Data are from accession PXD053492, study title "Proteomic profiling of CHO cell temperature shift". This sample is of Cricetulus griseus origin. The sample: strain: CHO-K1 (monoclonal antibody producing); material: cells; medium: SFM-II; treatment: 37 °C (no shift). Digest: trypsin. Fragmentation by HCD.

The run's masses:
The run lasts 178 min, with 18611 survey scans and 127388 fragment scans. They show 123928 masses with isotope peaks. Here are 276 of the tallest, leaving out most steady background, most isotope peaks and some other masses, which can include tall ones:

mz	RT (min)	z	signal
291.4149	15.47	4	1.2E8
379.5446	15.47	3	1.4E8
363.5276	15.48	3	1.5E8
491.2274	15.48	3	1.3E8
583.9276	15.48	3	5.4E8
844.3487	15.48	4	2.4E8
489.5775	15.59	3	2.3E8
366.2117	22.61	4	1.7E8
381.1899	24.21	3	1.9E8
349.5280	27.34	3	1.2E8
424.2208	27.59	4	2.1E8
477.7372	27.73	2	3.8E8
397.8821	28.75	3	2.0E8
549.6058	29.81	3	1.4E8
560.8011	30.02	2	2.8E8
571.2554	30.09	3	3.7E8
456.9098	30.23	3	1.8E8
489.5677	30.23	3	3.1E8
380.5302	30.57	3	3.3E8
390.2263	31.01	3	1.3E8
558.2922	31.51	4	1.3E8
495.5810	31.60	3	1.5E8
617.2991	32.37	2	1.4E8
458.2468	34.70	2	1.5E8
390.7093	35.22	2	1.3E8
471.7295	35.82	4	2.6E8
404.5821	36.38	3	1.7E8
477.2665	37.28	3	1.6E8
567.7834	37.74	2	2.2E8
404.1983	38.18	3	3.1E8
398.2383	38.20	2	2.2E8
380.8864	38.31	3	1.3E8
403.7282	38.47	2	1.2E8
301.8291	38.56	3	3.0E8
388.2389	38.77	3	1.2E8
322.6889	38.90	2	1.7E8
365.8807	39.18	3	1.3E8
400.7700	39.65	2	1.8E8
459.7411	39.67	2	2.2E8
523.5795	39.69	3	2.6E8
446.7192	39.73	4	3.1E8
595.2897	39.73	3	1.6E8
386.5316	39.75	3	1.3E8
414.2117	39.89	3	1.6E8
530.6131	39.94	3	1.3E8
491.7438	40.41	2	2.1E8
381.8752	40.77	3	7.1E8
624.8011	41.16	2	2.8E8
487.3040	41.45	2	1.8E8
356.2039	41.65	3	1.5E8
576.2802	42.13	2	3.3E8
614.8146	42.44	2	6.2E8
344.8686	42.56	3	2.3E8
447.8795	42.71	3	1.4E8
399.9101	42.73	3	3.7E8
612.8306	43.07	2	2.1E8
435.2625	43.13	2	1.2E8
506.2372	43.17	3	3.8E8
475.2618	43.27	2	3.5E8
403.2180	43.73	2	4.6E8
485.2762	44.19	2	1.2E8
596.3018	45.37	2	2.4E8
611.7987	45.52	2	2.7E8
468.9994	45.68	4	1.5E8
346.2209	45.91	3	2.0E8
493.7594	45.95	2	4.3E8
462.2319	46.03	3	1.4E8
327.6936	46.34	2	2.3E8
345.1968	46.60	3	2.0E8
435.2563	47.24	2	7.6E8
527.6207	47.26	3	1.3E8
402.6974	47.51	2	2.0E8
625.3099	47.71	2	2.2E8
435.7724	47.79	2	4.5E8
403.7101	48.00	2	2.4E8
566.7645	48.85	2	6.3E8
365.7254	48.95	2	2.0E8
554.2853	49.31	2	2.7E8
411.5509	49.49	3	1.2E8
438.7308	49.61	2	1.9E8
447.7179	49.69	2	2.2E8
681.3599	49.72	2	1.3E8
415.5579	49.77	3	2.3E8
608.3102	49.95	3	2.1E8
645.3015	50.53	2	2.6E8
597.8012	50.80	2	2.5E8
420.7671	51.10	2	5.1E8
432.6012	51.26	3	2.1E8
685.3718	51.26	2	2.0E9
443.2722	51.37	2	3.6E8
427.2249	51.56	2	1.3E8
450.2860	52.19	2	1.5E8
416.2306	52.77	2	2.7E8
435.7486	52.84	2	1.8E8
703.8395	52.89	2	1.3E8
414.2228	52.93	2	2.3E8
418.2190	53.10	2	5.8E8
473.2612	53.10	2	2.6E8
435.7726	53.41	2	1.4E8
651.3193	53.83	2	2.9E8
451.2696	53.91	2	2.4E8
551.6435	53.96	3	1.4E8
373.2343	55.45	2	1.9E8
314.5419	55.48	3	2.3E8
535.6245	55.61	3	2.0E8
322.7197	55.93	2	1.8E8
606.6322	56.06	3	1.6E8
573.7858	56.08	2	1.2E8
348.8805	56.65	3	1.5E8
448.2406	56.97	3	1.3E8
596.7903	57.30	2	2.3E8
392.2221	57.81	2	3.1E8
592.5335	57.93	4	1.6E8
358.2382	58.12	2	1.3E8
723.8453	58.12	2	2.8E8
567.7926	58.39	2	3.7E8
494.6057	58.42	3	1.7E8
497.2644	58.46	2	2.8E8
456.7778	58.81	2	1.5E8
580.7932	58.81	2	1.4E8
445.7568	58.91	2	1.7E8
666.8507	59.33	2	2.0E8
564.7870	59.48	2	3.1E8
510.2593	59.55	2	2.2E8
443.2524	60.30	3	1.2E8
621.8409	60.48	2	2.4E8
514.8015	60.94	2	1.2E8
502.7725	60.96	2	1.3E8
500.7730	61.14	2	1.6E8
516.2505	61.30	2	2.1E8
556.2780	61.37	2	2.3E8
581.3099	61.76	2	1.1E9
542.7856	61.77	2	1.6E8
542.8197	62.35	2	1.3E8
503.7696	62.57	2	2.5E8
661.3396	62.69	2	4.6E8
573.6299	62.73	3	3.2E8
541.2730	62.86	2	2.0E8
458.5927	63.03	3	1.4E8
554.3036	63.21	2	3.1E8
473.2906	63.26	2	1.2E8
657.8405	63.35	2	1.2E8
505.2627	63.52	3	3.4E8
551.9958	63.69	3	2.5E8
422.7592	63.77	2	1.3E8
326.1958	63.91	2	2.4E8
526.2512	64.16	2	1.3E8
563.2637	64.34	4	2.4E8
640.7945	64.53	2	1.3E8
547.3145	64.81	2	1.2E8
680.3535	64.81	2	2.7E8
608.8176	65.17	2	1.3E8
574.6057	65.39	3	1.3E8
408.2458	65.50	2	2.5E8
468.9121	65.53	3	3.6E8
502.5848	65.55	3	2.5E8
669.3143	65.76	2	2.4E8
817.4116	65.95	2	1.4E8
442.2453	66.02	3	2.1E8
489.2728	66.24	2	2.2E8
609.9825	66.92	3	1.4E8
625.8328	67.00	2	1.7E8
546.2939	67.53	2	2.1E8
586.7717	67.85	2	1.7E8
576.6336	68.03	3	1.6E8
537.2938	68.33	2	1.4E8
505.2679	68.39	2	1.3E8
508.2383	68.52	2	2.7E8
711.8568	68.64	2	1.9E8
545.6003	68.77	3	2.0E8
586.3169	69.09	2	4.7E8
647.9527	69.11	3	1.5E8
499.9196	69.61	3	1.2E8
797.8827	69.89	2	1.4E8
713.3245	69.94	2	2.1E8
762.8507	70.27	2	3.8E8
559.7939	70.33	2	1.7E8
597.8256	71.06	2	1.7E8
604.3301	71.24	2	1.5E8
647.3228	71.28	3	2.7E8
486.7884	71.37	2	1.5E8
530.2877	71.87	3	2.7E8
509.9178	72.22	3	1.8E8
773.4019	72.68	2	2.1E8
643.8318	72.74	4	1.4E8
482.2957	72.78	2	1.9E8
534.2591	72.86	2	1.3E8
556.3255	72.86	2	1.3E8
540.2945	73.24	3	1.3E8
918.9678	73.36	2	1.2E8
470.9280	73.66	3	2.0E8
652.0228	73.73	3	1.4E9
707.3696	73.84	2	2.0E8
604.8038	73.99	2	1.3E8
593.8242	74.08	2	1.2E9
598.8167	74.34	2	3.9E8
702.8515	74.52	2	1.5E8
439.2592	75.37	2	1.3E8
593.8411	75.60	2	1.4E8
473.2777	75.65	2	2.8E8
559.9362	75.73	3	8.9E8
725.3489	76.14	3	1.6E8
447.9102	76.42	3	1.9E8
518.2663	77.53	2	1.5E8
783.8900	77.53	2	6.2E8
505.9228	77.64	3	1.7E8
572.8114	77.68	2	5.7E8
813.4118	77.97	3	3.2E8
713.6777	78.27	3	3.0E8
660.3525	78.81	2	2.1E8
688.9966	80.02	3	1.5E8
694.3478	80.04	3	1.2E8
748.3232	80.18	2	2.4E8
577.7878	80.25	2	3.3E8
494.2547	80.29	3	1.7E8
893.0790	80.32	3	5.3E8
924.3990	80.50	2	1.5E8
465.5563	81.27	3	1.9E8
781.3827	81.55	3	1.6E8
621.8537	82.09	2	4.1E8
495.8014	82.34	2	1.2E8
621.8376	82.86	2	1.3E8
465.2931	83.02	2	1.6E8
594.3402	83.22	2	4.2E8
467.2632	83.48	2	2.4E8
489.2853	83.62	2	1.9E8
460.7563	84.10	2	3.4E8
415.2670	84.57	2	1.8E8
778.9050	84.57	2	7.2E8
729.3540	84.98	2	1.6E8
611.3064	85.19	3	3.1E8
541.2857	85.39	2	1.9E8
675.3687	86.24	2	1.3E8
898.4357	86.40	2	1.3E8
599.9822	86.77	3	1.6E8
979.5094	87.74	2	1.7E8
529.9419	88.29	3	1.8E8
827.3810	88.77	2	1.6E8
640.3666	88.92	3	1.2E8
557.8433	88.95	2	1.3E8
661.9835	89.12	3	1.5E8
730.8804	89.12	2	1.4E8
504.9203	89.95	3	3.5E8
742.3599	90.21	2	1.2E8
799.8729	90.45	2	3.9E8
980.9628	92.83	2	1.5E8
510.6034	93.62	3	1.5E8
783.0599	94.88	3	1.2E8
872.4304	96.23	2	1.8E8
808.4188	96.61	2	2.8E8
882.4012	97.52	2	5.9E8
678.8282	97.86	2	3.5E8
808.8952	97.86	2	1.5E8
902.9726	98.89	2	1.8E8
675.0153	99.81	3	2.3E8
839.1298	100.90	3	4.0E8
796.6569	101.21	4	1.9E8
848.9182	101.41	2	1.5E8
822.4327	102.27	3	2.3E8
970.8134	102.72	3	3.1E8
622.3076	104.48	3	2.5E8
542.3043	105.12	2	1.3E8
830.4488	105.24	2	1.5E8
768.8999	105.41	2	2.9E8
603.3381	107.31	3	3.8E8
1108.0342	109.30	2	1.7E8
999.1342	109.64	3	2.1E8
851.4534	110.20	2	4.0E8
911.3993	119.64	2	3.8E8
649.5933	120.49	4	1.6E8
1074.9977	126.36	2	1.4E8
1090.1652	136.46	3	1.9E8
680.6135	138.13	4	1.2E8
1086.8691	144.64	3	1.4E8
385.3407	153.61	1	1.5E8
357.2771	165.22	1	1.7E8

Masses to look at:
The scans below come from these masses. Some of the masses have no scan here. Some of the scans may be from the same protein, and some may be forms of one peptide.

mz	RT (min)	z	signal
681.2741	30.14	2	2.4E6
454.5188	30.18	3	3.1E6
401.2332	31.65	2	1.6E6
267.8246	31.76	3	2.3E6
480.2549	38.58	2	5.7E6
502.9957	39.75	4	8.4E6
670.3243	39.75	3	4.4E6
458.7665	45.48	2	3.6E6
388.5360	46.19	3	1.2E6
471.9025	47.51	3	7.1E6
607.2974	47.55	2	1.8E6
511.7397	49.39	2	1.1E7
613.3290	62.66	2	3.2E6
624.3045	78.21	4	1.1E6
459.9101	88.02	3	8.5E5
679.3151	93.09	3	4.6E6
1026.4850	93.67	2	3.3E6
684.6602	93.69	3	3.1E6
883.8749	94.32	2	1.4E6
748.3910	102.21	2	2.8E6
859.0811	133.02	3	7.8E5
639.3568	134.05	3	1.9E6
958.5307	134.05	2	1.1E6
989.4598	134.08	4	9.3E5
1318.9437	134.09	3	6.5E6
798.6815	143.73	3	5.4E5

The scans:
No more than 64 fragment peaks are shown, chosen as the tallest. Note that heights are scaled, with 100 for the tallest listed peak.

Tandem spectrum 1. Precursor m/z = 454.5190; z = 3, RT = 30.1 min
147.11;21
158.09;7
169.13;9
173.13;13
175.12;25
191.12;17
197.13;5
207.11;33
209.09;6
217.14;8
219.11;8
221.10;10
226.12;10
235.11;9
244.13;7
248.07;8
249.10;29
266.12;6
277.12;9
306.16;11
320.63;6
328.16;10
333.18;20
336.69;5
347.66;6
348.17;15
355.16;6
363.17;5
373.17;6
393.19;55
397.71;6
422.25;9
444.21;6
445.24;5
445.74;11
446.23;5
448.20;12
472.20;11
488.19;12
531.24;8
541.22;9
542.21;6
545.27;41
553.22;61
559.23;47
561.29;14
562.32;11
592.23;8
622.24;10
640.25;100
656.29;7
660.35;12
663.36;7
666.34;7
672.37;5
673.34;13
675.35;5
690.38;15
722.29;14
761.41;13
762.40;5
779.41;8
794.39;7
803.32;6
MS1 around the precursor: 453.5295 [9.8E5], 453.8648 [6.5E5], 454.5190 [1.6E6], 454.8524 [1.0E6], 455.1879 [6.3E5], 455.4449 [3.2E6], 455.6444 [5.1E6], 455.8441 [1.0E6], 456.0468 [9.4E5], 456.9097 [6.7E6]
Annotation: y1 +R 175.12; y2 +M 306.16; y3 +S 393.19; y4 +C(cam) 553.22; y4++ 277.12; y5 +S 640.25; y5++ 320.63; y6 +Y 803.32; b2 +DK 244.13; b3 +E 373.17; b4 +D 488.19; b5 +A 559.23; b6 +Y 722.29; y1-NH3 158.09; y5-H2O 622.24; b2-H2O 226.12; b3-H2O 355.16; b5-H2O 541.22; b5-NH3 542.21; a5 531.24; int(AY-CO) 207.11; int(AY) 235.11; int(SC(cam)) 248.07; int(KEDA) 444.21
First choice: DKEDAYSC(cam)SMR (0.99)
From: Leucine-rich PPR motif-containing protein, mitochondrial (Lrpprc, G3GV47)

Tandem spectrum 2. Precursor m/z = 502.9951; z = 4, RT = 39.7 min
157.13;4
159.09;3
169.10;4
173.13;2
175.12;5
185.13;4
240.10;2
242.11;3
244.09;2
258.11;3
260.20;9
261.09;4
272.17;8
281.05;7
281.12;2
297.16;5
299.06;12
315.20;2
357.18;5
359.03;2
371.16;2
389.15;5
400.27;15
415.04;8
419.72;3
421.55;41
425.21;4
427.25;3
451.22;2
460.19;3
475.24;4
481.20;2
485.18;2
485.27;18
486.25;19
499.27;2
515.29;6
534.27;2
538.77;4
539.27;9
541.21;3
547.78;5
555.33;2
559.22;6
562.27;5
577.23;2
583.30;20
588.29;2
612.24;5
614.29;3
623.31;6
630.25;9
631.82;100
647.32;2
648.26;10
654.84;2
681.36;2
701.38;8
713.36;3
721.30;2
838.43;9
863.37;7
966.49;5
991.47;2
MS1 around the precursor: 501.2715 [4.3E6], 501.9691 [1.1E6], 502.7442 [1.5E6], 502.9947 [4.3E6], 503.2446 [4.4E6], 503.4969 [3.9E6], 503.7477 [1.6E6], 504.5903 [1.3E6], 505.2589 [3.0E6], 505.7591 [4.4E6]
Annotation: y1 +R 175.12; y2 +P 272.17; y3 +K 400.27; y4 +D 515.29; y5 +W 701.38; y6 +H 838.43; y6++ 419.72; y7 +Q 966.49; y8++ +Q 547.78; y9++ +A 583.30; y10++ +P 631.82; y10+++ 421.55; y11++ +V 681.36; b2 +ME 261.09; b3 +Q 389.15; b5 +ST 577.23; b6 +A 648.26; y7-NH3++ 475.24; y8-H2O++ 538.77; y8-NH3++ 539.27; y10-NH3++ 623.31; b5-H2O 559.22; b6-H2O 630.25; int(PA) 169.10; int(EQ-H2O) 240.10; int(EQ) 258.11; int(PAQ) 297.16; int(PAQQ) 425.21; int(PAQQH) 562.27; imm W 159.09
First choice: MEQSTAVPAQQHWDKPR (0.99)
From: Presequence protease, mitochondrial (Pitrm1, G3GR85)

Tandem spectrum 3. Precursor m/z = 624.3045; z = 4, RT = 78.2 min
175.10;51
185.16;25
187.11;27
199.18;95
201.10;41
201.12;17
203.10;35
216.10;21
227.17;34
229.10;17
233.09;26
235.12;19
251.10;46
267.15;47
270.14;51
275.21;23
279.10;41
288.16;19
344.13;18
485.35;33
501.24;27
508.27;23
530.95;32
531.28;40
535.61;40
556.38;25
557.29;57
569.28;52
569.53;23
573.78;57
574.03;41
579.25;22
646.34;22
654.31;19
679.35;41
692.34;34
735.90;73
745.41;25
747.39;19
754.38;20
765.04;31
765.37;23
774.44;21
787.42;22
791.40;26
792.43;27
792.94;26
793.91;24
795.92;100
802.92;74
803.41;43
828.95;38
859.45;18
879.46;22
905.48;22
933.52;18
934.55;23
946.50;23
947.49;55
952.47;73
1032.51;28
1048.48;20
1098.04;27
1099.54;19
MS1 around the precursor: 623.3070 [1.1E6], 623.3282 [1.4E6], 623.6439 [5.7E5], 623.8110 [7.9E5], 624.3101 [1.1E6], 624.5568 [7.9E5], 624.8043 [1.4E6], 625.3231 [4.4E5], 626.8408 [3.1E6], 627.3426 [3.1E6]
Annotation: y5 579.25; y6 +L 692.34; y7 +V 791.40; y13++ 754.38; y14++ +P 802.92; y14+++ 535.61; y19++ 1032.51; y20++ +M 1098.04; y21++++ +P 573.78; b2 +TT 203.10; y14-H2O++ 793.91; a2 175.10; y21++++ iso1 574.03
First choice: TTPMDSTGVPHVLEHTVLC(cam)GSQK (0.90)
From: Presequence protease, mitochondrial (Pitrm1, G3GR85)

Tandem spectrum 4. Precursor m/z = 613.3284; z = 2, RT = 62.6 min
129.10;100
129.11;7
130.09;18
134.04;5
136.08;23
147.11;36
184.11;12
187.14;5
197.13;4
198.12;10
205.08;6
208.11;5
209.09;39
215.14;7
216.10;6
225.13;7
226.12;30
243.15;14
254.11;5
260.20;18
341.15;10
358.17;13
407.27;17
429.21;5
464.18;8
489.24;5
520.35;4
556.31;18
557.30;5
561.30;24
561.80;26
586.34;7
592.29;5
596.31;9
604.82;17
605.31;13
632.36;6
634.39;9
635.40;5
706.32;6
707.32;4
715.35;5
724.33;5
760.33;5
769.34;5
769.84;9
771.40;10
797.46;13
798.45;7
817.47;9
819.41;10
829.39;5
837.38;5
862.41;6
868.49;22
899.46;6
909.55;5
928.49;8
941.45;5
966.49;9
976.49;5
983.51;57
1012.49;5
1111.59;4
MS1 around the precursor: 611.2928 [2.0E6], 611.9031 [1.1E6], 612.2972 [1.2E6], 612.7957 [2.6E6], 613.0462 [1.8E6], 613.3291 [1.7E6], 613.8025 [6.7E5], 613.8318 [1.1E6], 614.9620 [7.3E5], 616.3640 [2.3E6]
Annotation: y1 +K 147.11; y2 +L 260.20; y3 +F 407.27; y4 +I 520.35; y5 +N 634.39; y6 +Y 797.46; y7 +A 868.49; y8 +D 983.51; y9++ +K 556.31; b2 +NK 243.15; b3 +D 358.17; b4 +A 429.21; b6 +YN 706.32; b7 +I 819.41; b8 +F 966.49; y1-H2O 129.10; y1-NH3 130.09; b2-H2O 225.13; b2-NH3 226.12; b3-NH3 341.15; precursor-NH3++ 604.82; int(DAYN) 464.18; imm Y 136.08
First choice: NKDAYNIFLK (0.99)
From: Leucine-rich PPR motif-containing protein, mitochondrial (Lrpprc, G3GV47)

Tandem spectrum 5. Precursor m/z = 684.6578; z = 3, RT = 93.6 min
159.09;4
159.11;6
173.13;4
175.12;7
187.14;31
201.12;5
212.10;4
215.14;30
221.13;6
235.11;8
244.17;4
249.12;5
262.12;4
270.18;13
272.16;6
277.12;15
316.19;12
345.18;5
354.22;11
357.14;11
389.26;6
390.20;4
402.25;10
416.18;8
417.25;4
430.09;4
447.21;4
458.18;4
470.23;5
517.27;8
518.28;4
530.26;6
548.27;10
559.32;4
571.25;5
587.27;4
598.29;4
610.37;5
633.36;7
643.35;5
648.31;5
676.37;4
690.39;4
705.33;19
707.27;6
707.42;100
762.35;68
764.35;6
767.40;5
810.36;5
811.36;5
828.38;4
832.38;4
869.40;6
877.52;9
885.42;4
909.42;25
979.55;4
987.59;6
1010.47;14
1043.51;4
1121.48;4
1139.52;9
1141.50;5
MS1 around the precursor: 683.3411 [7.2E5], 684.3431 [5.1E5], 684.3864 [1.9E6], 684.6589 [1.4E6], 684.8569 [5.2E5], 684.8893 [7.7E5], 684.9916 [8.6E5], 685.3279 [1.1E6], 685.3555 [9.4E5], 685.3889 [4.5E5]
Annotation: y1 +R 175.12; y3 +QV 402.25; y4 +D 517.27; y5 +M 648.31; y6 +G 705.33; y7 +G 762.35; y8 +F 909.42; y9 +T 1010.47; y10 +E 1139.52; b2 +TL 215.14; b3 +T 316.19; y15-H2O++ 811.36; b8-H2O 767.40; a2 187.14; int(FGG) 262.12; int(PSGD) 357.14
First choice: TLTPSGDLQETFGGMDQVR (0.99)
From: Presequence protease, mitochondrial (Pitrm1, G3GR85)

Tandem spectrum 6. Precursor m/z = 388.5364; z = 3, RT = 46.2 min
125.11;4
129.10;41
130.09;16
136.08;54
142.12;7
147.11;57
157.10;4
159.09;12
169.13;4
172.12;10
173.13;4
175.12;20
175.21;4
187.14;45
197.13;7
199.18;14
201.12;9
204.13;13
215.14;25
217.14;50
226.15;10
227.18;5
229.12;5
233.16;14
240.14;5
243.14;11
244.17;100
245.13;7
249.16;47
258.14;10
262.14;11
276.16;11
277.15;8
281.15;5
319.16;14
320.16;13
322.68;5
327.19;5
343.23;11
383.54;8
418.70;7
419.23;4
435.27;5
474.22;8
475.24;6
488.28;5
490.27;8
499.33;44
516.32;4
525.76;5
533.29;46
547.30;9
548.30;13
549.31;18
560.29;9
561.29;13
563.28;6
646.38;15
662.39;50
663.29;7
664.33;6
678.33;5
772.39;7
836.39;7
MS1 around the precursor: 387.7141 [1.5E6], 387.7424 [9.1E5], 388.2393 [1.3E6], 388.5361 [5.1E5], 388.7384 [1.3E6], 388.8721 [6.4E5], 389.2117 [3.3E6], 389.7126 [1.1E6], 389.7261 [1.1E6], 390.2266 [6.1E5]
Annotation: y1 +K 147.11; y2 +D 262.14; y4 +PD 474.22; y7 +SM(ox)K 836.39; y7++ 418.70; y8++ +L 475.24; y9++ +T 525.76; b2 +LT 215.14; y1-H2O 129.10; y1-NH3 130.09; y7-CH4SO 772.39; b2-H2O 197.13; a2 187.14
First choice: LTLSM(ox)KPDDK (0.99)
From: Presequence protease, mitochondrial (Pitrm1, G3GR85)

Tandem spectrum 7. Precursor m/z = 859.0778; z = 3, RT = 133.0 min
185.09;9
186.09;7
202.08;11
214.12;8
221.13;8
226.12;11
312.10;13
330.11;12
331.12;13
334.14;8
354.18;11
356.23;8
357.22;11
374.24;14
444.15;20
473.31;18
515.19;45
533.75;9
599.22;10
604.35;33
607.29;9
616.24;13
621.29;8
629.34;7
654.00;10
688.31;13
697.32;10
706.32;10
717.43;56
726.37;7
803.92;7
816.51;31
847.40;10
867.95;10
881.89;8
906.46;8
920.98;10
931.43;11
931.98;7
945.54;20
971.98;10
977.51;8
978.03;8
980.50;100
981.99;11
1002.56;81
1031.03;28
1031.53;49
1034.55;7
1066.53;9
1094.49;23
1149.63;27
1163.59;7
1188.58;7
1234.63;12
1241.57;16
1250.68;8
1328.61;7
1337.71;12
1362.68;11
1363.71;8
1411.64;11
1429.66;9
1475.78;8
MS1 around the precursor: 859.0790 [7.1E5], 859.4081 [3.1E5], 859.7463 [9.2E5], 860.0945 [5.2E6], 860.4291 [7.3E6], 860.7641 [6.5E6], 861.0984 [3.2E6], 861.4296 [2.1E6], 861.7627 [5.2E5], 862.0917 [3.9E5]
Annotation: y7 906.46; y8 +K 1034.55; y9 +E 1163.59; y10 +A 1234.63; y11 +Q 1362.68; y12 +L 1475.78; y13++ +M 803.92; y14++ +Q 867.95; y15++ +Q 931.98; y16++ +P 980.50; y17++ +T 1031.03; y18++ +A 1066.53; b3 +C(pyrocam)SV 330.11; b4 +N 444.15; b5 +A 515.19; b6 +T 616.24; y16-NH3++ 971.98; b3-H2O 312.10; b6-NH3 599.22; int(PQQ) 354.18; y17++ iso1 1031.53
First choice: C(pyrocam)SVNATPQQMLQAEKEVENFLR (0.70)
From: Presequence protease, mitochondrial (Pitrm1, G3GR85), if the peptide is right

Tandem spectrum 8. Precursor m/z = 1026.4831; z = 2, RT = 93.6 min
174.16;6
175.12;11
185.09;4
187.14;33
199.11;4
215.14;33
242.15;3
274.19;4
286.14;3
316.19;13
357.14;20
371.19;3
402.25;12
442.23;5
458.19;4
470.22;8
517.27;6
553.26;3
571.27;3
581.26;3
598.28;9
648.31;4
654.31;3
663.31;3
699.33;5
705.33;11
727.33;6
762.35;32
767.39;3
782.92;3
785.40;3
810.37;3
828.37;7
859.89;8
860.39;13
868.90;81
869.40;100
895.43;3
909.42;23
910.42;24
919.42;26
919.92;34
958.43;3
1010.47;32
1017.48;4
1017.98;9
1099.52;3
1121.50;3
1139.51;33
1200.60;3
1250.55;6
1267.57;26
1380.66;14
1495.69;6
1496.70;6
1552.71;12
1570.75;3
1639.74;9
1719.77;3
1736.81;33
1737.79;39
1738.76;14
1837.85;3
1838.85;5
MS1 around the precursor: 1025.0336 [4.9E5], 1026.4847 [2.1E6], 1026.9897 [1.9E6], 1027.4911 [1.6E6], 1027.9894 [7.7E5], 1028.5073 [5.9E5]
Same neutral mass as scan 5, at another charge and at about the same time. Shared peaks include that scan's y3, y4, y5, y6, y7, y8, y9 and y10.
Annotation: y1 +R 175.12; y2 +V 274.19; y3 +Q 402.25; y4 +D 517.27; y5 +M 648.31; y6 +G 705.33; y7 +G 762.35; y8 +F 909.42; y9 +T 1010.47; y10 +E 1139.51; y11 +Q 1267.57; y12 +L 1380.66; y13 +D 1495.69; y14 +G 1552.71; y15 +S 1639.74; y16++ +P 868.90; y17++ +T 919.42; b2 +TL 215.14; b3 +T 316.19; b8 785.40; y10-H2O 1121.50; y11-NH3 1250.55; y16-NH3 1719.77; y16-H2O++ 859.89; y16-NH3++ 860.39; y17-H2O++ 910.42; b7-H2O 654.31; b8-H2O 767.39; a2 187.14; precursor-H2O++ 1017.48; precursor-NH3++ 1017.98; int(PS) 185.09; int(TP) 199.11; int(LQ) 242.15; int(TPS) 286.14; int(PSGD) 357.14; int(LQE) 371.19; int(PSGDL) 470.22; int(PSGDLQ) 598.28; y16++ iso1 869.40; y17++ iso1 919.92; y13 iso1 1496.70
First choice: TLTPSGDLQETFGGMDQVR (0.99)
From: Presequence protease, mitochondrial (Pitrm1, G3GR85)

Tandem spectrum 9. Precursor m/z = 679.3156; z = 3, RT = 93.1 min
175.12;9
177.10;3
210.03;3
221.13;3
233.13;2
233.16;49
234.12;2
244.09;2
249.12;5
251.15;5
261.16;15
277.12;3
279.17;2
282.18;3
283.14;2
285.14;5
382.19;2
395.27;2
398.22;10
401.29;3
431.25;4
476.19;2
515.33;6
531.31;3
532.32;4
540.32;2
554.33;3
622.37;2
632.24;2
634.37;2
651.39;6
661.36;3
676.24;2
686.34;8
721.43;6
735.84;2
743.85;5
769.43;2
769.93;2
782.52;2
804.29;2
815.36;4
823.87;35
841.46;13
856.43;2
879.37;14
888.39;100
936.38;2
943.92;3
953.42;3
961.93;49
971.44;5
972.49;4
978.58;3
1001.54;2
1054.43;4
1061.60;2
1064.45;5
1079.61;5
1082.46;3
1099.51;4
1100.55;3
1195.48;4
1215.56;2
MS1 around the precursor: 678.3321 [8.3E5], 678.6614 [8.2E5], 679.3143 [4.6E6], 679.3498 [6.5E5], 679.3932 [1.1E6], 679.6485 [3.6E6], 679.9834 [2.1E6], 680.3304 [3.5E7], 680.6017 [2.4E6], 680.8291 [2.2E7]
Annotation: y1 +R 175.12; y3 +LL 401.29; y4 +N 515.33; y6 +YY 841.46; y7 +M 972.49; y8 +Q 1100.55; y9 +D 1215.56; y10++ +R 686.34; y11++ +D 743.85; y12++ +C(cam) 823.87; y13++ +E 888.39; y14++ +F 961.93; b2 +LF 261.16; b7 936.38; b8 +Q 1064.45; b9 +M 1195.48; y5-NH3 661.36; y12-NH3++ 815.36; y13-H2O++ 879.37; y14-NH3++ 953.42; a2 233.16; int(DQ) 244.09; int(FE-CO) 249.12; int(FE) 277.12
First choice: LFEC(cam)DRDQMYYNLLR (0.99)
From: Leucine-rich PPR motif-containing protein, mitochondrial (Lrpprc, G3GV47)

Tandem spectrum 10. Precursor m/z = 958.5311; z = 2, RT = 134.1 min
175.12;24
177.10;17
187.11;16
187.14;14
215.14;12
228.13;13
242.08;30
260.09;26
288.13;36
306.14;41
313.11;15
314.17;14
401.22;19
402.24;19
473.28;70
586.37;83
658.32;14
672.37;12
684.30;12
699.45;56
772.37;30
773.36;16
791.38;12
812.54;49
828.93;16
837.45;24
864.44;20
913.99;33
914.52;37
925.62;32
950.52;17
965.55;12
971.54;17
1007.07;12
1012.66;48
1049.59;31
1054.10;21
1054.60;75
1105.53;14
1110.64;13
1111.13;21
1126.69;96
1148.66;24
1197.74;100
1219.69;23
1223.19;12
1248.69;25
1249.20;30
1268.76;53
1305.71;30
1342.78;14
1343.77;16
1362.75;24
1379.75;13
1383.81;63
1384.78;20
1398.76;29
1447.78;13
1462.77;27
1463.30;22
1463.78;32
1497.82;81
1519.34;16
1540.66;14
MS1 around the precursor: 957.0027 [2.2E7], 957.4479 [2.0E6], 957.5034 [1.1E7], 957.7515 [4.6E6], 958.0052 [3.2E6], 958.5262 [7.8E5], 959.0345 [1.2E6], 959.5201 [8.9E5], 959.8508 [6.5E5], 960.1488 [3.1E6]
Annotation: y1 +R 175.12; y3 +QV 402.24; y4 +A 473.28; y5 +I 586.37; y6 +I 699.45; y7 +L 812.54; y8 +L 925.62; y9 +S 1012.66; y10 +N 1126.69; y11 +A 1197.74; y12 +A 1268.76; y13 +D 1383.81; y14 +N 1497.82; b3 +GFT 306.14; b3-H2O 288.13; b4-H2O 401.22; b8-H2O 772.37; b8-NH3 773.36; a2 177.10; int(TL-CO) 187.14; int(TL) 215.14; int(LN) 228.13
First choice: GFTLNDAANSLLIIAQVR (0.99)
From: Leucine-rich PPR motif-containing protein, mitochondrial (Lrpprc, G3GV47)

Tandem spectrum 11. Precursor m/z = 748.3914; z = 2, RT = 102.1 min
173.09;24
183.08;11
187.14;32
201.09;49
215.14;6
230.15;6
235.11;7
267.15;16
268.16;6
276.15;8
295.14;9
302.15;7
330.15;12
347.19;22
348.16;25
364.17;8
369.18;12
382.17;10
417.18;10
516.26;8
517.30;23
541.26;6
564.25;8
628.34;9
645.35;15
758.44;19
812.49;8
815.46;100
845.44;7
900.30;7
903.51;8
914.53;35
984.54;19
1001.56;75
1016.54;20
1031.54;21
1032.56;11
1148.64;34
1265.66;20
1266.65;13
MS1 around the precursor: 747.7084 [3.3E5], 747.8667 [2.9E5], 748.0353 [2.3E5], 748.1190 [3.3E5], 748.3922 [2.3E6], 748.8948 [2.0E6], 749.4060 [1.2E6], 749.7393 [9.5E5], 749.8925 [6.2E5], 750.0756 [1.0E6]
Annotation: y2 +EK 276.15; y3 +A 347.19; y5 +GI 517.30; y6 +Q 645.35; y7 +L 758.44; y8 +G 815.46; y9 +V 914.53; y10 +S 1001.56; y11 +F 1148.64; b2 +EA 201.09; b3 +F 348.16; y6-NH3 628.34; y10-NH3 984.54; b2-H2O 183.08; b3-H2O 330.15; b5-H2O 564.25; a2 173.09; int(FS) 235.11; int(FF-CO) 267.15; int(FF) 295.14; int(FFS-H2O) 364.17; int(FFS) 382.17
First choice: EAFFSVGLQGIAEK (0.99)
From: Presequence protease, mitochondrial (Pitrm1, G3GR85)

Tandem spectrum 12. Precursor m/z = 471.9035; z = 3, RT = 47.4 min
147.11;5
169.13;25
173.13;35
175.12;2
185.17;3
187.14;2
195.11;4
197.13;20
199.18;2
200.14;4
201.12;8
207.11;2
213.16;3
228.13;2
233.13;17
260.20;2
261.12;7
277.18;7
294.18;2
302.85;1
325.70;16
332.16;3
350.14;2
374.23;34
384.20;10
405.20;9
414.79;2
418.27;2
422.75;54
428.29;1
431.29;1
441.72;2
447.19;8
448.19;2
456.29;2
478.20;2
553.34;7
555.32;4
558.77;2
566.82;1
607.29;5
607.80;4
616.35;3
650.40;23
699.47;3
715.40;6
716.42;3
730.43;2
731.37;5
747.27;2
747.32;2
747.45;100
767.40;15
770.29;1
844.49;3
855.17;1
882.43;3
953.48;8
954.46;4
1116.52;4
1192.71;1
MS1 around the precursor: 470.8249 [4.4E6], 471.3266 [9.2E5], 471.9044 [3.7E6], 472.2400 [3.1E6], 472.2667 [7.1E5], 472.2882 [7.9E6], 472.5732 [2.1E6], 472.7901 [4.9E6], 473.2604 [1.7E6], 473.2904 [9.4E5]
Annotation: y1 +K 147.11; y2 +L 260.20; y4 +AS 418.27; y5 +H 555.32; y7 +PD 767.40; y7++ 384.20; y8 +D 882.43; y8++ 441.72; y9 +A 953.48; y10 +Y 1116.52; y10++ 558.77; y11++ +P 607.29; y11+++ 405.20; b2 +TV 201.12; a2 173.13; int(PYA) 332.16; int(YAD) 350.14; int(PYAD) 447.19
First choice: TVPYADPDHASLK (0.99)
From: Presequence protease, mitochondrial (Pitrm1, G3GR85)

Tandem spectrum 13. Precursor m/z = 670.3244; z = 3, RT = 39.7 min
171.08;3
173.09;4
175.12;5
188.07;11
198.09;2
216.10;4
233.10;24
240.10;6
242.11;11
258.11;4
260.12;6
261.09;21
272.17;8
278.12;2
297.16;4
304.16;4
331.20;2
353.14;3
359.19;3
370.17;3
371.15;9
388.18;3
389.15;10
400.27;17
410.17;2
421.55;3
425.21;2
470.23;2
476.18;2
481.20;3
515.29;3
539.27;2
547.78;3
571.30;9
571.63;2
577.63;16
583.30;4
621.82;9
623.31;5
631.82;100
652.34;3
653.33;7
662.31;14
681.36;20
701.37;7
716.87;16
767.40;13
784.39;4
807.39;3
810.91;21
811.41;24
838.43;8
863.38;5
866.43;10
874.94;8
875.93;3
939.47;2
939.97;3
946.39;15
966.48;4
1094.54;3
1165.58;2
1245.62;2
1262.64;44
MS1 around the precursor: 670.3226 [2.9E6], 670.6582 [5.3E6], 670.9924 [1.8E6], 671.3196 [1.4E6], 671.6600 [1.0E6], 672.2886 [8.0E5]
The same neutral mass as scan 2, at another charge and at about the same time. The peaks in common include that scan's y4, y5, y6, y7, y8++, y9++, y10++ and y11++.
Annotation: y1 +R 175.12; y2 +P 272.17; y3 +K 400.27; y4 +D 515.29; y5 +W 701.37; y6 +H 838.43; y7 +Q 966.48; y8 +Q 1094.54; y8++ 547.78; y9 +A 1165.58; y9++ 583.30; y10 +P 1262.64; y10++ 631.82; y11++ +V 681.36; y12++ +A 716.87; y13++ +T 767.40; y14++ +S 810.91; y15++ +Q 874.94; y16++ +E 939.47; b2 +ME 261.09; b3 +Q 389.15; b4 +S 476.18; y8-NH3++ 539.27; y10-NH3 1245.62; y10-NH3++ 623.31; y15-NH3++ 866.43; a2 233.10; int(TA) 173.09; int(QS-H2O) 198.09; int(QS) 216.10; int(EQ-H2O) 240.10; int(STA-H2O) 242.11; int(EQ) 258.11; int(STA) 260.12; int(PAQ) 297.16; int(STAV) 359.19; int(QSTA) 388.18; int(PAQQ) 425.21; y14++ iso1 811.41; y16++ iso1 939.97
First choice: MEQSTAVPAQQHWDKPR (0.99)
From: Presequence protease, mitochondrial (Pitrm1, G3GR85)

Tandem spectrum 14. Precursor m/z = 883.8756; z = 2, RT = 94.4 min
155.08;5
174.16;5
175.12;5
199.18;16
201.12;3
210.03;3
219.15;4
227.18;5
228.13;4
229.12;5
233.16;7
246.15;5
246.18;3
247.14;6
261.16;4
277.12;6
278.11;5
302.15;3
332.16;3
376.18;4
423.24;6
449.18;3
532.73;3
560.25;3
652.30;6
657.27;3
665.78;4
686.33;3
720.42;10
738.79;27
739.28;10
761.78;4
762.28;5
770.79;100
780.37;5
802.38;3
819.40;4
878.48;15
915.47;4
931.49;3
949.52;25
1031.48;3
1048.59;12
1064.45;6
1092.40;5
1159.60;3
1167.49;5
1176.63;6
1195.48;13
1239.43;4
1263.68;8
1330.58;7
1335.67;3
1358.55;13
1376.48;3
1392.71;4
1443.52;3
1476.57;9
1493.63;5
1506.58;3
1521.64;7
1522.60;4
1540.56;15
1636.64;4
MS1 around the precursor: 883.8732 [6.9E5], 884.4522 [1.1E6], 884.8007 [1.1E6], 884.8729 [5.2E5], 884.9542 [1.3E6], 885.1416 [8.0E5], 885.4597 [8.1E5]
Against scan 9, this peptide measures about 269.19 Da lighter. Shared peaks include scan 9's b2, b8 and b9. Shifted by that mass: scan 9's y4 to 246.15 (y2 here).
Annotation: y2 +NL 246.15; y11 1506.58; b2 +LF 261.16; b8 1064.45; b8++ 532.73; b9 +M 1195.48; b10 +Y 1358.55; y2-H2O 228.13; y2-NH3 229.12; y12-NH3 1636.64; a2 233.16; a9 1167.49
First choice: LFEC(cam)DRDQMYYNL (0.80)
From: Leucine-rich PPR motif-containing protein, mitochondrial (Lrpprc, G3GV47), if the peptide is right

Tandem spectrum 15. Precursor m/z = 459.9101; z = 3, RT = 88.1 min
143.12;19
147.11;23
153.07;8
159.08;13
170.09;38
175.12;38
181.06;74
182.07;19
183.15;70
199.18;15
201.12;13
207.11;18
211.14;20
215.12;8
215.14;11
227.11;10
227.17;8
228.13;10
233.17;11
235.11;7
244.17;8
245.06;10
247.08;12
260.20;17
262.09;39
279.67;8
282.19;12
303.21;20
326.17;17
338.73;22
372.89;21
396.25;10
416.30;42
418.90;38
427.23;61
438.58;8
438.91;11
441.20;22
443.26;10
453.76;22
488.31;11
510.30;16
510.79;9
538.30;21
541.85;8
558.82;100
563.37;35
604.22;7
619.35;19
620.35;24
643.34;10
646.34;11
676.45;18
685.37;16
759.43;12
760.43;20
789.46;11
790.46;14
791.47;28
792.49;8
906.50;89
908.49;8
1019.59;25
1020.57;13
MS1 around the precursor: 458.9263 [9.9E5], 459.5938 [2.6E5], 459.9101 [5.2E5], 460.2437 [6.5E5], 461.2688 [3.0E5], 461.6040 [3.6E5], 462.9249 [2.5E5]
Annotation: y1 +R 175.12; y2 +K 303.21; y3 +L 416.30; y4 +F 563.37; y4++ 282.19; y5 +L 676.45; y5++ 338.73; y6 +D 791.47; y6++ 396.25; y7 +D 906.50; y7++ 453.76; y8 +I 1019.59; y8++ 510.30; y9++ +P 558.82; y9+++ 372.89; b2 +NM(ox) 262.09; b2-NH3 245.06; precursor-CH4SO+++ 438.58; int(PID) 326.17; int(PIDD) 441.20; precursor-CH4SO+++ iso1 438.91
First choice: NM(ox)PIDDLFLKR (0.99)
From: Leucine-rich PPR motif-containing protein, mitochondrial (Lrpprc, G3GV47)

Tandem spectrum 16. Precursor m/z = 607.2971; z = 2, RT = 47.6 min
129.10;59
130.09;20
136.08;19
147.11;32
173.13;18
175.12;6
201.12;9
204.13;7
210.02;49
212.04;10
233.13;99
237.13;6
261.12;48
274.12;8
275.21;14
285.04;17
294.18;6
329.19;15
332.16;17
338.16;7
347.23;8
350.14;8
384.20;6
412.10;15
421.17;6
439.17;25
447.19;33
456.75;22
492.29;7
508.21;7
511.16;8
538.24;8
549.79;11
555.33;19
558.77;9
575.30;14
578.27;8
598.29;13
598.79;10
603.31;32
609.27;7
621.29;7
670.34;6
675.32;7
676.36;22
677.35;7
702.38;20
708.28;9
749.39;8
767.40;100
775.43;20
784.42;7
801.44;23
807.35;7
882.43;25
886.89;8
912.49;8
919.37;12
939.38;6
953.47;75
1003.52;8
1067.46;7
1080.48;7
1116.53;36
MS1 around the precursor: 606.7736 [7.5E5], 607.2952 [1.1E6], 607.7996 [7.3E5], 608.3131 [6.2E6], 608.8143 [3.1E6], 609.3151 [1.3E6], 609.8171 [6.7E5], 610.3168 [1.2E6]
Against scan 12, this peptide measures about 200.11 Da lighter. The peaks in common include that scan's y1, y5, y7, y7++, y8, y9, y10 and y10++.
Annotation: y1 +K 147.11; y3 +SL 347.23; y5 +HA 555.33; y7 +PD 767.40; y7++ 384.20; y8 +D 882.43; y9 +A 953.47; y10 +Y 1116.53; y10++ 558.77; b2 +PY 261.12; b3 +A 332.16; b4 +D 447.19; y1-H2O 129.10; y1-NH3 130.09; y7-H2O 749.39; a2 233.13; precursor-H2O++ 598.29; precursor-NH3++ 598.79; int(SL-CO) 173.13; int(SL) 201.12; int(YAD) 350.14; int(PDHASL) 621.29; imm Y 136.08
First choice: PYADPDHASLK (0.99)
From: Presequence protease, mitochondrial (Pitrm1, G3GR85)

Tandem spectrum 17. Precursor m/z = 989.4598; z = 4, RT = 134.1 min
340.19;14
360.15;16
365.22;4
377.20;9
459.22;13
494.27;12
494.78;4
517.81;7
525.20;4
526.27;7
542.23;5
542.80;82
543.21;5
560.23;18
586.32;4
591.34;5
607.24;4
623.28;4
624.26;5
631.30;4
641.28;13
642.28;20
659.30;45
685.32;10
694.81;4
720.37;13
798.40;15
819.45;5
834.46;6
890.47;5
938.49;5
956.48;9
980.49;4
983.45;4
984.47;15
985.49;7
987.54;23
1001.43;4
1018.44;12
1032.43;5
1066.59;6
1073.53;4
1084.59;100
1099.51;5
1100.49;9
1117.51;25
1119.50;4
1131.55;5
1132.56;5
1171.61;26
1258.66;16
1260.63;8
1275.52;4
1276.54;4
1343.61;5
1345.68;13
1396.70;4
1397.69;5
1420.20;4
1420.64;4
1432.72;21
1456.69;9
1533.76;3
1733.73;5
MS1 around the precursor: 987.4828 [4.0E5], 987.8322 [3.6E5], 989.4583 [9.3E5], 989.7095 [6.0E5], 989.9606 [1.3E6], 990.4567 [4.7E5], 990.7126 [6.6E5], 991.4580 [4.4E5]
Annotation: y3 +TEK 377.20; y5 +TI 591.34; y6 +E 720.37; y7 +V 819.45; y8 +A 890.47; y9 +P 987.54; y9++ 494.27; y10 +P 1084.59; y10++ 542.80; y11 +S 1171.61; y11++ 586.32; y12 +S 1258.66; y13 +S 1345.68; y14 +S 1432.72; b5 560.23; b6 +V 659.30; b9 +PFD 1018.44; b10 +V 1117.51; b12 +PE 1343.61; b13 +L 1456.69; y10-H2O 1066.59; b5-H2O 542.23; b5-NH3 543.21; b6-H2O 641.28; b6-NH3 642.28; b9-NH3 1001.43; b10-H2O 1099.51; b10-NH3 1100.49; a6 631.30; int(PEL) 340.19; int(PFD) 360.15; int(PPAV) 365.22; int(VPFD) 459.22; int(PELW) 526.27; int(PFDVPE) 685.32
First choice: TSNQEVPFDVPELWFEDDSSSLSSSSPPAVETITEK (0.90)
From: Leucine-rich PPR motif-containing protein, mitochondrial (Lrpprc, G3GV47)

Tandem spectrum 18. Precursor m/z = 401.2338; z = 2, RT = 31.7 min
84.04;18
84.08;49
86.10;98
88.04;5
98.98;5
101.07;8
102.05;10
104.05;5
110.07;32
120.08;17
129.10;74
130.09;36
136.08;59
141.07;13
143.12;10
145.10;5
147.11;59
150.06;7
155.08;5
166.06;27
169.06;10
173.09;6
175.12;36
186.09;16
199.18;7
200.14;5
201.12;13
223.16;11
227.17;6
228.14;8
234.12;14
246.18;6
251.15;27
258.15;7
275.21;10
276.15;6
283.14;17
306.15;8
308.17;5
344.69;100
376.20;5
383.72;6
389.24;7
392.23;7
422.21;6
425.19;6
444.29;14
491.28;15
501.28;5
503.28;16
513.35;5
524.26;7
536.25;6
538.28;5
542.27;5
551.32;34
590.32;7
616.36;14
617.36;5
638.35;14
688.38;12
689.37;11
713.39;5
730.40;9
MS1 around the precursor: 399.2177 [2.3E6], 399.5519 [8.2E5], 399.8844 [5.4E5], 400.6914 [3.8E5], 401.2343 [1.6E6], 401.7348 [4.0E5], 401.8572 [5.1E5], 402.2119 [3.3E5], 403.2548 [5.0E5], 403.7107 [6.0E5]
Annotation: y1 +K 147.11; y2 +V 246.18; y5 +GFT 551.32; y6 +H 688.38; y6++ 344.69; b2 +IH 251.15; b3 +G 308.17; y1-H2O 129.10; y1-NH3 130.09; b5-H2O 538.28; a2 223.16; precursor-H2O++ 392.23; int(TV) 201.12; int(GFT) 306.15; imm K-NH3 84.08; imm L/I 86.10; imm H 110.07; imm F 120.08
First choice: IHGFTVK (0.98)
From: Presequence protease, mitochondrial (Pitrm1, G3GR85)

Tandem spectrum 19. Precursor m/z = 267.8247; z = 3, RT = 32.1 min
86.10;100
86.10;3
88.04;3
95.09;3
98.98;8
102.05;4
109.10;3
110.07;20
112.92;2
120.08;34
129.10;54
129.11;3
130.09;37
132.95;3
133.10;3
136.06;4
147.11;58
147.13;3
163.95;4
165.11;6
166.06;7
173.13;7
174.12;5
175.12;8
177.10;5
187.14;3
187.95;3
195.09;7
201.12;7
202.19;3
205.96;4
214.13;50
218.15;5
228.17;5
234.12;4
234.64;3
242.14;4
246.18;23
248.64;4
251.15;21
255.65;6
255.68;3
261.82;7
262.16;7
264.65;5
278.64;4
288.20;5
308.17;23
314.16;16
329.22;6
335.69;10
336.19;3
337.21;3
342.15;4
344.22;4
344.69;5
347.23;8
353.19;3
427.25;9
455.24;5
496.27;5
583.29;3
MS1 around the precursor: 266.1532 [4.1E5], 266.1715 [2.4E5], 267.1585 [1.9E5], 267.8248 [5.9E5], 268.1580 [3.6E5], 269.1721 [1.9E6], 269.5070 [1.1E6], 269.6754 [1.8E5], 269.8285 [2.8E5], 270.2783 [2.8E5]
Same neutral mass as scan 18, at another charge and at about the same time. The peaks in common include that scan's b2, b3, y1, y2 and y6++.
Annotation: y1 +K 147.11; y2 +V 246.18; y3 +T 347.23; y3++ 174.12; y6++ +HGF 344.69; b2 +IH 251.15; b3 +G 308.17; b4 +F 455.24; b5++ +T 278.64; y1-H2O 129.10; y1-NH3 130.09; y2-H2O 228.17; y3-H2O 329.22; y3-H2O++ 165.11; y6-H2O++ 335.69; a4 427.25; precursor-H2O+++ 261.82; int(TV-CO) 173.13; int(HG) 195.09; int(TV) 201.12; int(HGF) 342.15; imm L/I 86.10; imm H 110.07; imm F 120.08; precursor-H2O+++ iso1 262.16
First choice: IHGFTVK (0.99)
From: Presequence protease, mitochondrial (Pitrm1, G3GR85)

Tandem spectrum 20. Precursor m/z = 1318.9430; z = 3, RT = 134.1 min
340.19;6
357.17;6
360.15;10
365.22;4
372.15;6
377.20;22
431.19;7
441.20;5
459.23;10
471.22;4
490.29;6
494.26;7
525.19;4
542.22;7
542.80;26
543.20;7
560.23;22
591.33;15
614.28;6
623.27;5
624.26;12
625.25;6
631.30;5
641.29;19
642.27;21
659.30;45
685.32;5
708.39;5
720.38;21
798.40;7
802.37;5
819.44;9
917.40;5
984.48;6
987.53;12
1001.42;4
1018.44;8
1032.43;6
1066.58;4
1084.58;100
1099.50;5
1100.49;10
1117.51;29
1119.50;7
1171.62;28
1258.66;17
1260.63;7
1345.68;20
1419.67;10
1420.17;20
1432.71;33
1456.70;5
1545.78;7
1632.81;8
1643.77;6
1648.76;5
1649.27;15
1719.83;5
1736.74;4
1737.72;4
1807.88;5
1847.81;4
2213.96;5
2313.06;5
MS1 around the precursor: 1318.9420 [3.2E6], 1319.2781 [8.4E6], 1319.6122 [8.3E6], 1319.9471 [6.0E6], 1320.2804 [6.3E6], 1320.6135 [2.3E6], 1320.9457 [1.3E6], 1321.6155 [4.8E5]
Same neutral mass as scan 17, in a different charge state and at about the same time. The peaks in common include that scan's y9, y9++, y10, y10++, y11, y12, y13 and y14.
Annotation: y3 +TEK 377.20; y4 +I 490.29; y5 +T 591.33; y6 +E 720.38; y7 +V 819.44; y9 +PA 987.53; y9++ 494.26; y10 +P 1084.58; y10++ 542.80; y11 +S 1171.62; y12 +S 1258.66; y13 +S 1345.68; y14 +S 1432.71; y15 +L 1545.78; y22 2313.06; y26++ 1419.67; y30++ 1648.76; b4 431.19; b5 +E 560.23; b6 +V 659.30; b9 +PFD 1018.44; b10 +V 1117.51; b13 +PEL 1456.70; y10-H2O 1066.58; b5-H2O 542.22; b5-NH3 543.20; b6-H2O 641.29; b6-NH3 642.27; b9-NH3 1001.42; b10-H2O 1099.50; b10-NH3 1100.49; a6 631.30; int(PEL) 340.19; int(QEV) 357.17; int(PFD) 360.15; int(PPAV) 365.22; int(NQE) 372.15; int(DVPE) 441.20; int(NQEV) 471.22; int(PFDVPE) 685.32; int(PELWFE) 802.37; y26++ iso1 1420.17; y30++ iso1 1649.27
First choice: TSNQEVPFDVPELWFEDDSSSLSSSSPPAVETITEK (0.99)
From: Leucine-rich PPR motif-containing protein, mitochondrial (Lrpprc, G3GV47)

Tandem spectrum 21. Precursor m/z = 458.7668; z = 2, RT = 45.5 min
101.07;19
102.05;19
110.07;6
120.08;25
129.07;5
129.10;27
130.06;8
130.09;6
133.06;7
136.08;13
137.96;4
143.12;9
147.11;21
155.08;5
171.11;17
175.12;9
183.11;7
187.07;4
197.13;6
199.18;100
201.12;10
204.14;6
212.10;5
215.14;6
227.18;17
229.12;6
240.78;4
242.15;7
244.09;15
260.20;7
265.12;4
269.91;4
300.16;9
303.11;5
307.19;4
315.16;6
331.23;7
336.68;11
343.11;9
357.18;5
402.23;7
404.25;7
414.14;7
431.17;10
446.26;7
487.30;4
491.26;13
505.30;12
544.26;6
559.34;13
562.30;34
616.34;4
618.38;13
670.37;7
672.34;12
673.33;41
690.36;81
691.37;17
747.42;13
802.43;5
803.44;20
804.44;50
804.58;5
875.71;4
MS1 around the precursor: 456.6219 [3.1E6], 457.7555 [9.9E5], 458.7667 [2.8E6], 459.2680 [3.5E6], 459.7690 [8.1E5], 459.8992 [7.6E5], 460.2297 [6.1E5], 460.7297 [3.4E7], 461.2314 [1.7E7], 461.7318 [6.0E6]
Annotation: y1 +K 147.11; y2 +L 260.20; y3 +A 331.23; y4 +C(cam) 491.26; y5 +A 562.30; y6 +Q 690.36; y7 +I 803.44; y7++ 402.23; b2 +LI 227.18; y1-H2O 129.10; y1-NH3 130.09; y6-NH3 673.33; a2 199.18; int(IQ) 242.15; int(QAC(cam)A) 431.17; imm Q 101.07
First choice: LIQAC(cam)ALK (0.99)
From: Leucine-rich PPR motif-containing protein, mitochondrial (Lrpprc, G3GV47)
Further peaks fit a co-eluting peptide: LDQIIEGK (2+, m/z 458.26): y2 204.14; b2 229.12; b3 357.18; y4 446.26; y5 559.34; y7 802.43

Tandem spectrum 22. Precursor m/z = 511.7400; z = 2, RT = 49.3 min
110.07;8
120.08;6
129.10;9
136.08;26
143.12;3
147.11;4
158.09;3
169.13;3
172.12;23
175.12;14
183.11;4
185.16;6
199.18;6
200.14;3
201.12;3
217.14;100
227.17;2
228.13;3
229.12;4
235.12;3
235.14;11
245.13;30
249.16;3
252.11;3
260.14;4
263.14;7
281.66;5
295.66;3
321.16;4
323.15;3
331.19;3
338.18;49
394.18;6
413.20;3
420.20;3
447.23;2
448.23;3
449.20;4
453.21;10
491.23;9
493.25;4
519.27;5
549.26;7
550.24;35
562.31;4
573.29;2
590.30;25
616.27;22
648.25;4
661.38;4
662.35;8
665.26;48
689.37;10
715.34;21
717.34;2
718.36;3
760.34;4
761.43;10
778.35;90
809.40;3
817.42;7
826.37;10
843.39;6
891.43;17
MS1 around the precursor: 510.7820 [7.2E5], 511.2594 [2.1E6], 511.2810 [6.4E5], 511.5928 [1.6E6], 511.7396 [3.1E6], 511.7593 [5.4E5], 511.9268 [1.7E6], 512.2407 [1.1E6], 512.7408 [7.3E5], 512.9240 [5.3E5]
Annotation: y1 +R 175.12; y3 +C(cam)N 449.20; y4 +T 550.24; y5 +D 665.26; y6 +L 778.35; y7 +L 891.43; b2 +ML 245.13; y1-NH3 158.09; y6-H2O 760.34; a2 217.14; int(LL-CO) 199.18; int(LD-CO) 201.12; int(LL) 227.17; int(LD) 229.12
First choice: MLLDTC(cam)NR (0.99)
From: Leucine-rich PPR motif-containing protein, mitochondrial (Lrpprc, G3GV47)
Further peaks fit a co-eluting peptide: VPHNAAVQVYDYR (3+, m/z 511.26): y2 338.18; b4 448.23; y3 453.21; b5 519.27; b6 590.30; y4 616.27; b7 689.37; y5 715.34; b8 817.42; y6 843.39

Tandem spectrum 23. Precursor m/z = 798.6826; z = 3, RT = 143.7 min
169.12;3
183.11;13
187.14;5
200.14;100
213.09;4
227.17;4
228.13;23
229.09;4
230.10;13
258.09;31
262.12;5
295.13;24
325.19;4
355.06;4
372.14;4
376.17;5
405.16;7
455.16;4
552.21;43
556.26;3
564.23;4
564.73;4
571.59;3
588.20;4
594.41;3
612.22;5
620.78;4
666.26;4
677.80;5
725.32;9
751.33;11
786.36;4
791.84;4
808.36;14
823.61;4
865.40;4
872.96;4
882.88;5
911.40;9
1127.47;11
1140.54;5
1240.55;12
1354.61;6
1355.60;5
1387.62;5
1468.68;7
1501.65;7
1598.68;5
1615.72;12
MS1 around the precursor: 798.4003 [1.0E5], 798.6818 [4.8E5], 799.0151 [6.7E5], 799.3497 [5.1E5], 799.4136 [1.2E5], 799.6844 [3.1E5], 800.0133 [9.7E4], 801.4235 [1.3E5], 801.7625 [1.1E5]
Annotation: y2 +FE 295.13; y3 +C(cam) 455.16; y4 +P 552.21; y5 +N 666.26; b2 +NL 228.13; b3 +P 325.19; b11 1354.61; b11++ 677.80; a2 200.14; int(PD) 213.09; int(NN) 229.09; int(PC(cam)-CO) 230.10; int(PC(cam)) 258.09; int(FN) 262.12; int(NPC(cam)) 372.14; int(FNN) 376.17; int(PC(cam)F) 405.16; int(PDMMHL) 725.32
First choice: NLPDMMHLWSEIFNNPC(cam)FE (0.90)
From: Presequence protease, mitochondrial (Pitrm1, G3GR85)

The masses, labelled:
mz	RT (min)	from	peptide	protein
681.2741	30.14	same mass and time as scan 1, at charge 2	DKEDAYSC(cam)SMR	Lrpprc
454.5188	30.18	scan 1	DKEDAYSC(cam)SMR	Lrpprc
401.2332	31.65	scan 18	IHGFTVK	Pitrm1
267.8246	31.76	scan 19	IHGFTVK	Pitrm1
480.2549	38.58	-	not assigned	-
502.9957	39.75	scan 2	MEQSTAVPAQQHWDKPR	Pitrm1
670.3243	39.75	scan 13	MEQSTAVPAQQHWDKPR	Pitrm1
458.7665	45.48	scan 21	LIQAC(cam)ALK	Lrpprc
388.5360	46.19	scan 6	LTLSM(ox)KPDDK	Pitrm1
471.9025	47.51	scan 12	TVPYADPDHASLK	Pitrm1
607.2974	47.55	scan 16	PYADPDHASLK	Pitrm1
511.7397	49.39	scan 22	MLLDTC(cam)NR	Lrpprc
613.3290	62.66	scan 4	NKDAYNIFLK	Lrpprc
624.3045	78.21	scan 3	TTPMDSTGVPHVLEHTVLC(cam)GSQK	Pitrm1
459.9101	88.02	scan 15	NM(ox)PIDDLFLKR	Lrpprc
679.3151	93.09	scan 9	LFEC(cam)DRDQMYYNLLR	Lrpprc
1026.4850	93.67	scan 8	TLTPSGDLQETFGGMDQVR	Pitrm1
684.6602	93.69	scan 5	TLTPSGDLQETFGGMDQVR	Pitrm1
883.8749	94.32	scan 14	LFEC(cam)DRDQMYYNL (uncertain)	Lrpprc, if the peptide is right
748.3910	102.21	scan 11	EAFFSVGLQGIAEK	Pitrm1
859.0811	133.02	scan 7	C(pyrocam)SVNATPQQMLQAEKEVENFLR (uncertain)	Pitrm1, if the peptide is right
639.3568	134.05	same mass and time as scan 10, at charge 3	GFTLNDAANSLLIIAQVR	Lrpprc
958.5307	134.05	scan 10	GFTLNDAANSLLIIAQVR	Lrpprc
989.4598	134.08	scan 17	TSNQEVPFDVPELWFEDDSSSLSSSSPPAVETITEK	Lrpprc
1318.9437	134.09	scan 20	TSNQEVPFDVPELWFEDDSSSLSSSSPPAVETITEK	Lrpprc
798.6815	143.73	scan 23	NLPDMMHLWSEIFNNPC(cam)FE	Pitrm1

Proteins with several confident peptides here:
- Scans 1, 4, 9, 10, 15, 17, 20, 21 and 22: 8 peptides of Leucine-rich PPR motif-containing protein, mitochondrial (Lrpprc, G3GV47). These scans cover residues 948-962, 1001-1044, 1047-1056, 1098-1115, 1144-1151, 1314-1324 and 1346-1356 of its 1392 residues. Scan 14 may belong here too.
- Scans 2, 3, 5, 6, 8, 11, 12, 13, 16, 18, 19 and 23: 9 peptides of Presequence protease, mitochondrial (Pitrm1, G3GR85). These scans cover residues 46-52, 94-116, 291-307, 386-399, 500-509, 676-694, 729-747 and 871-883 of its 1036 residues. Scan 7 may belong here too.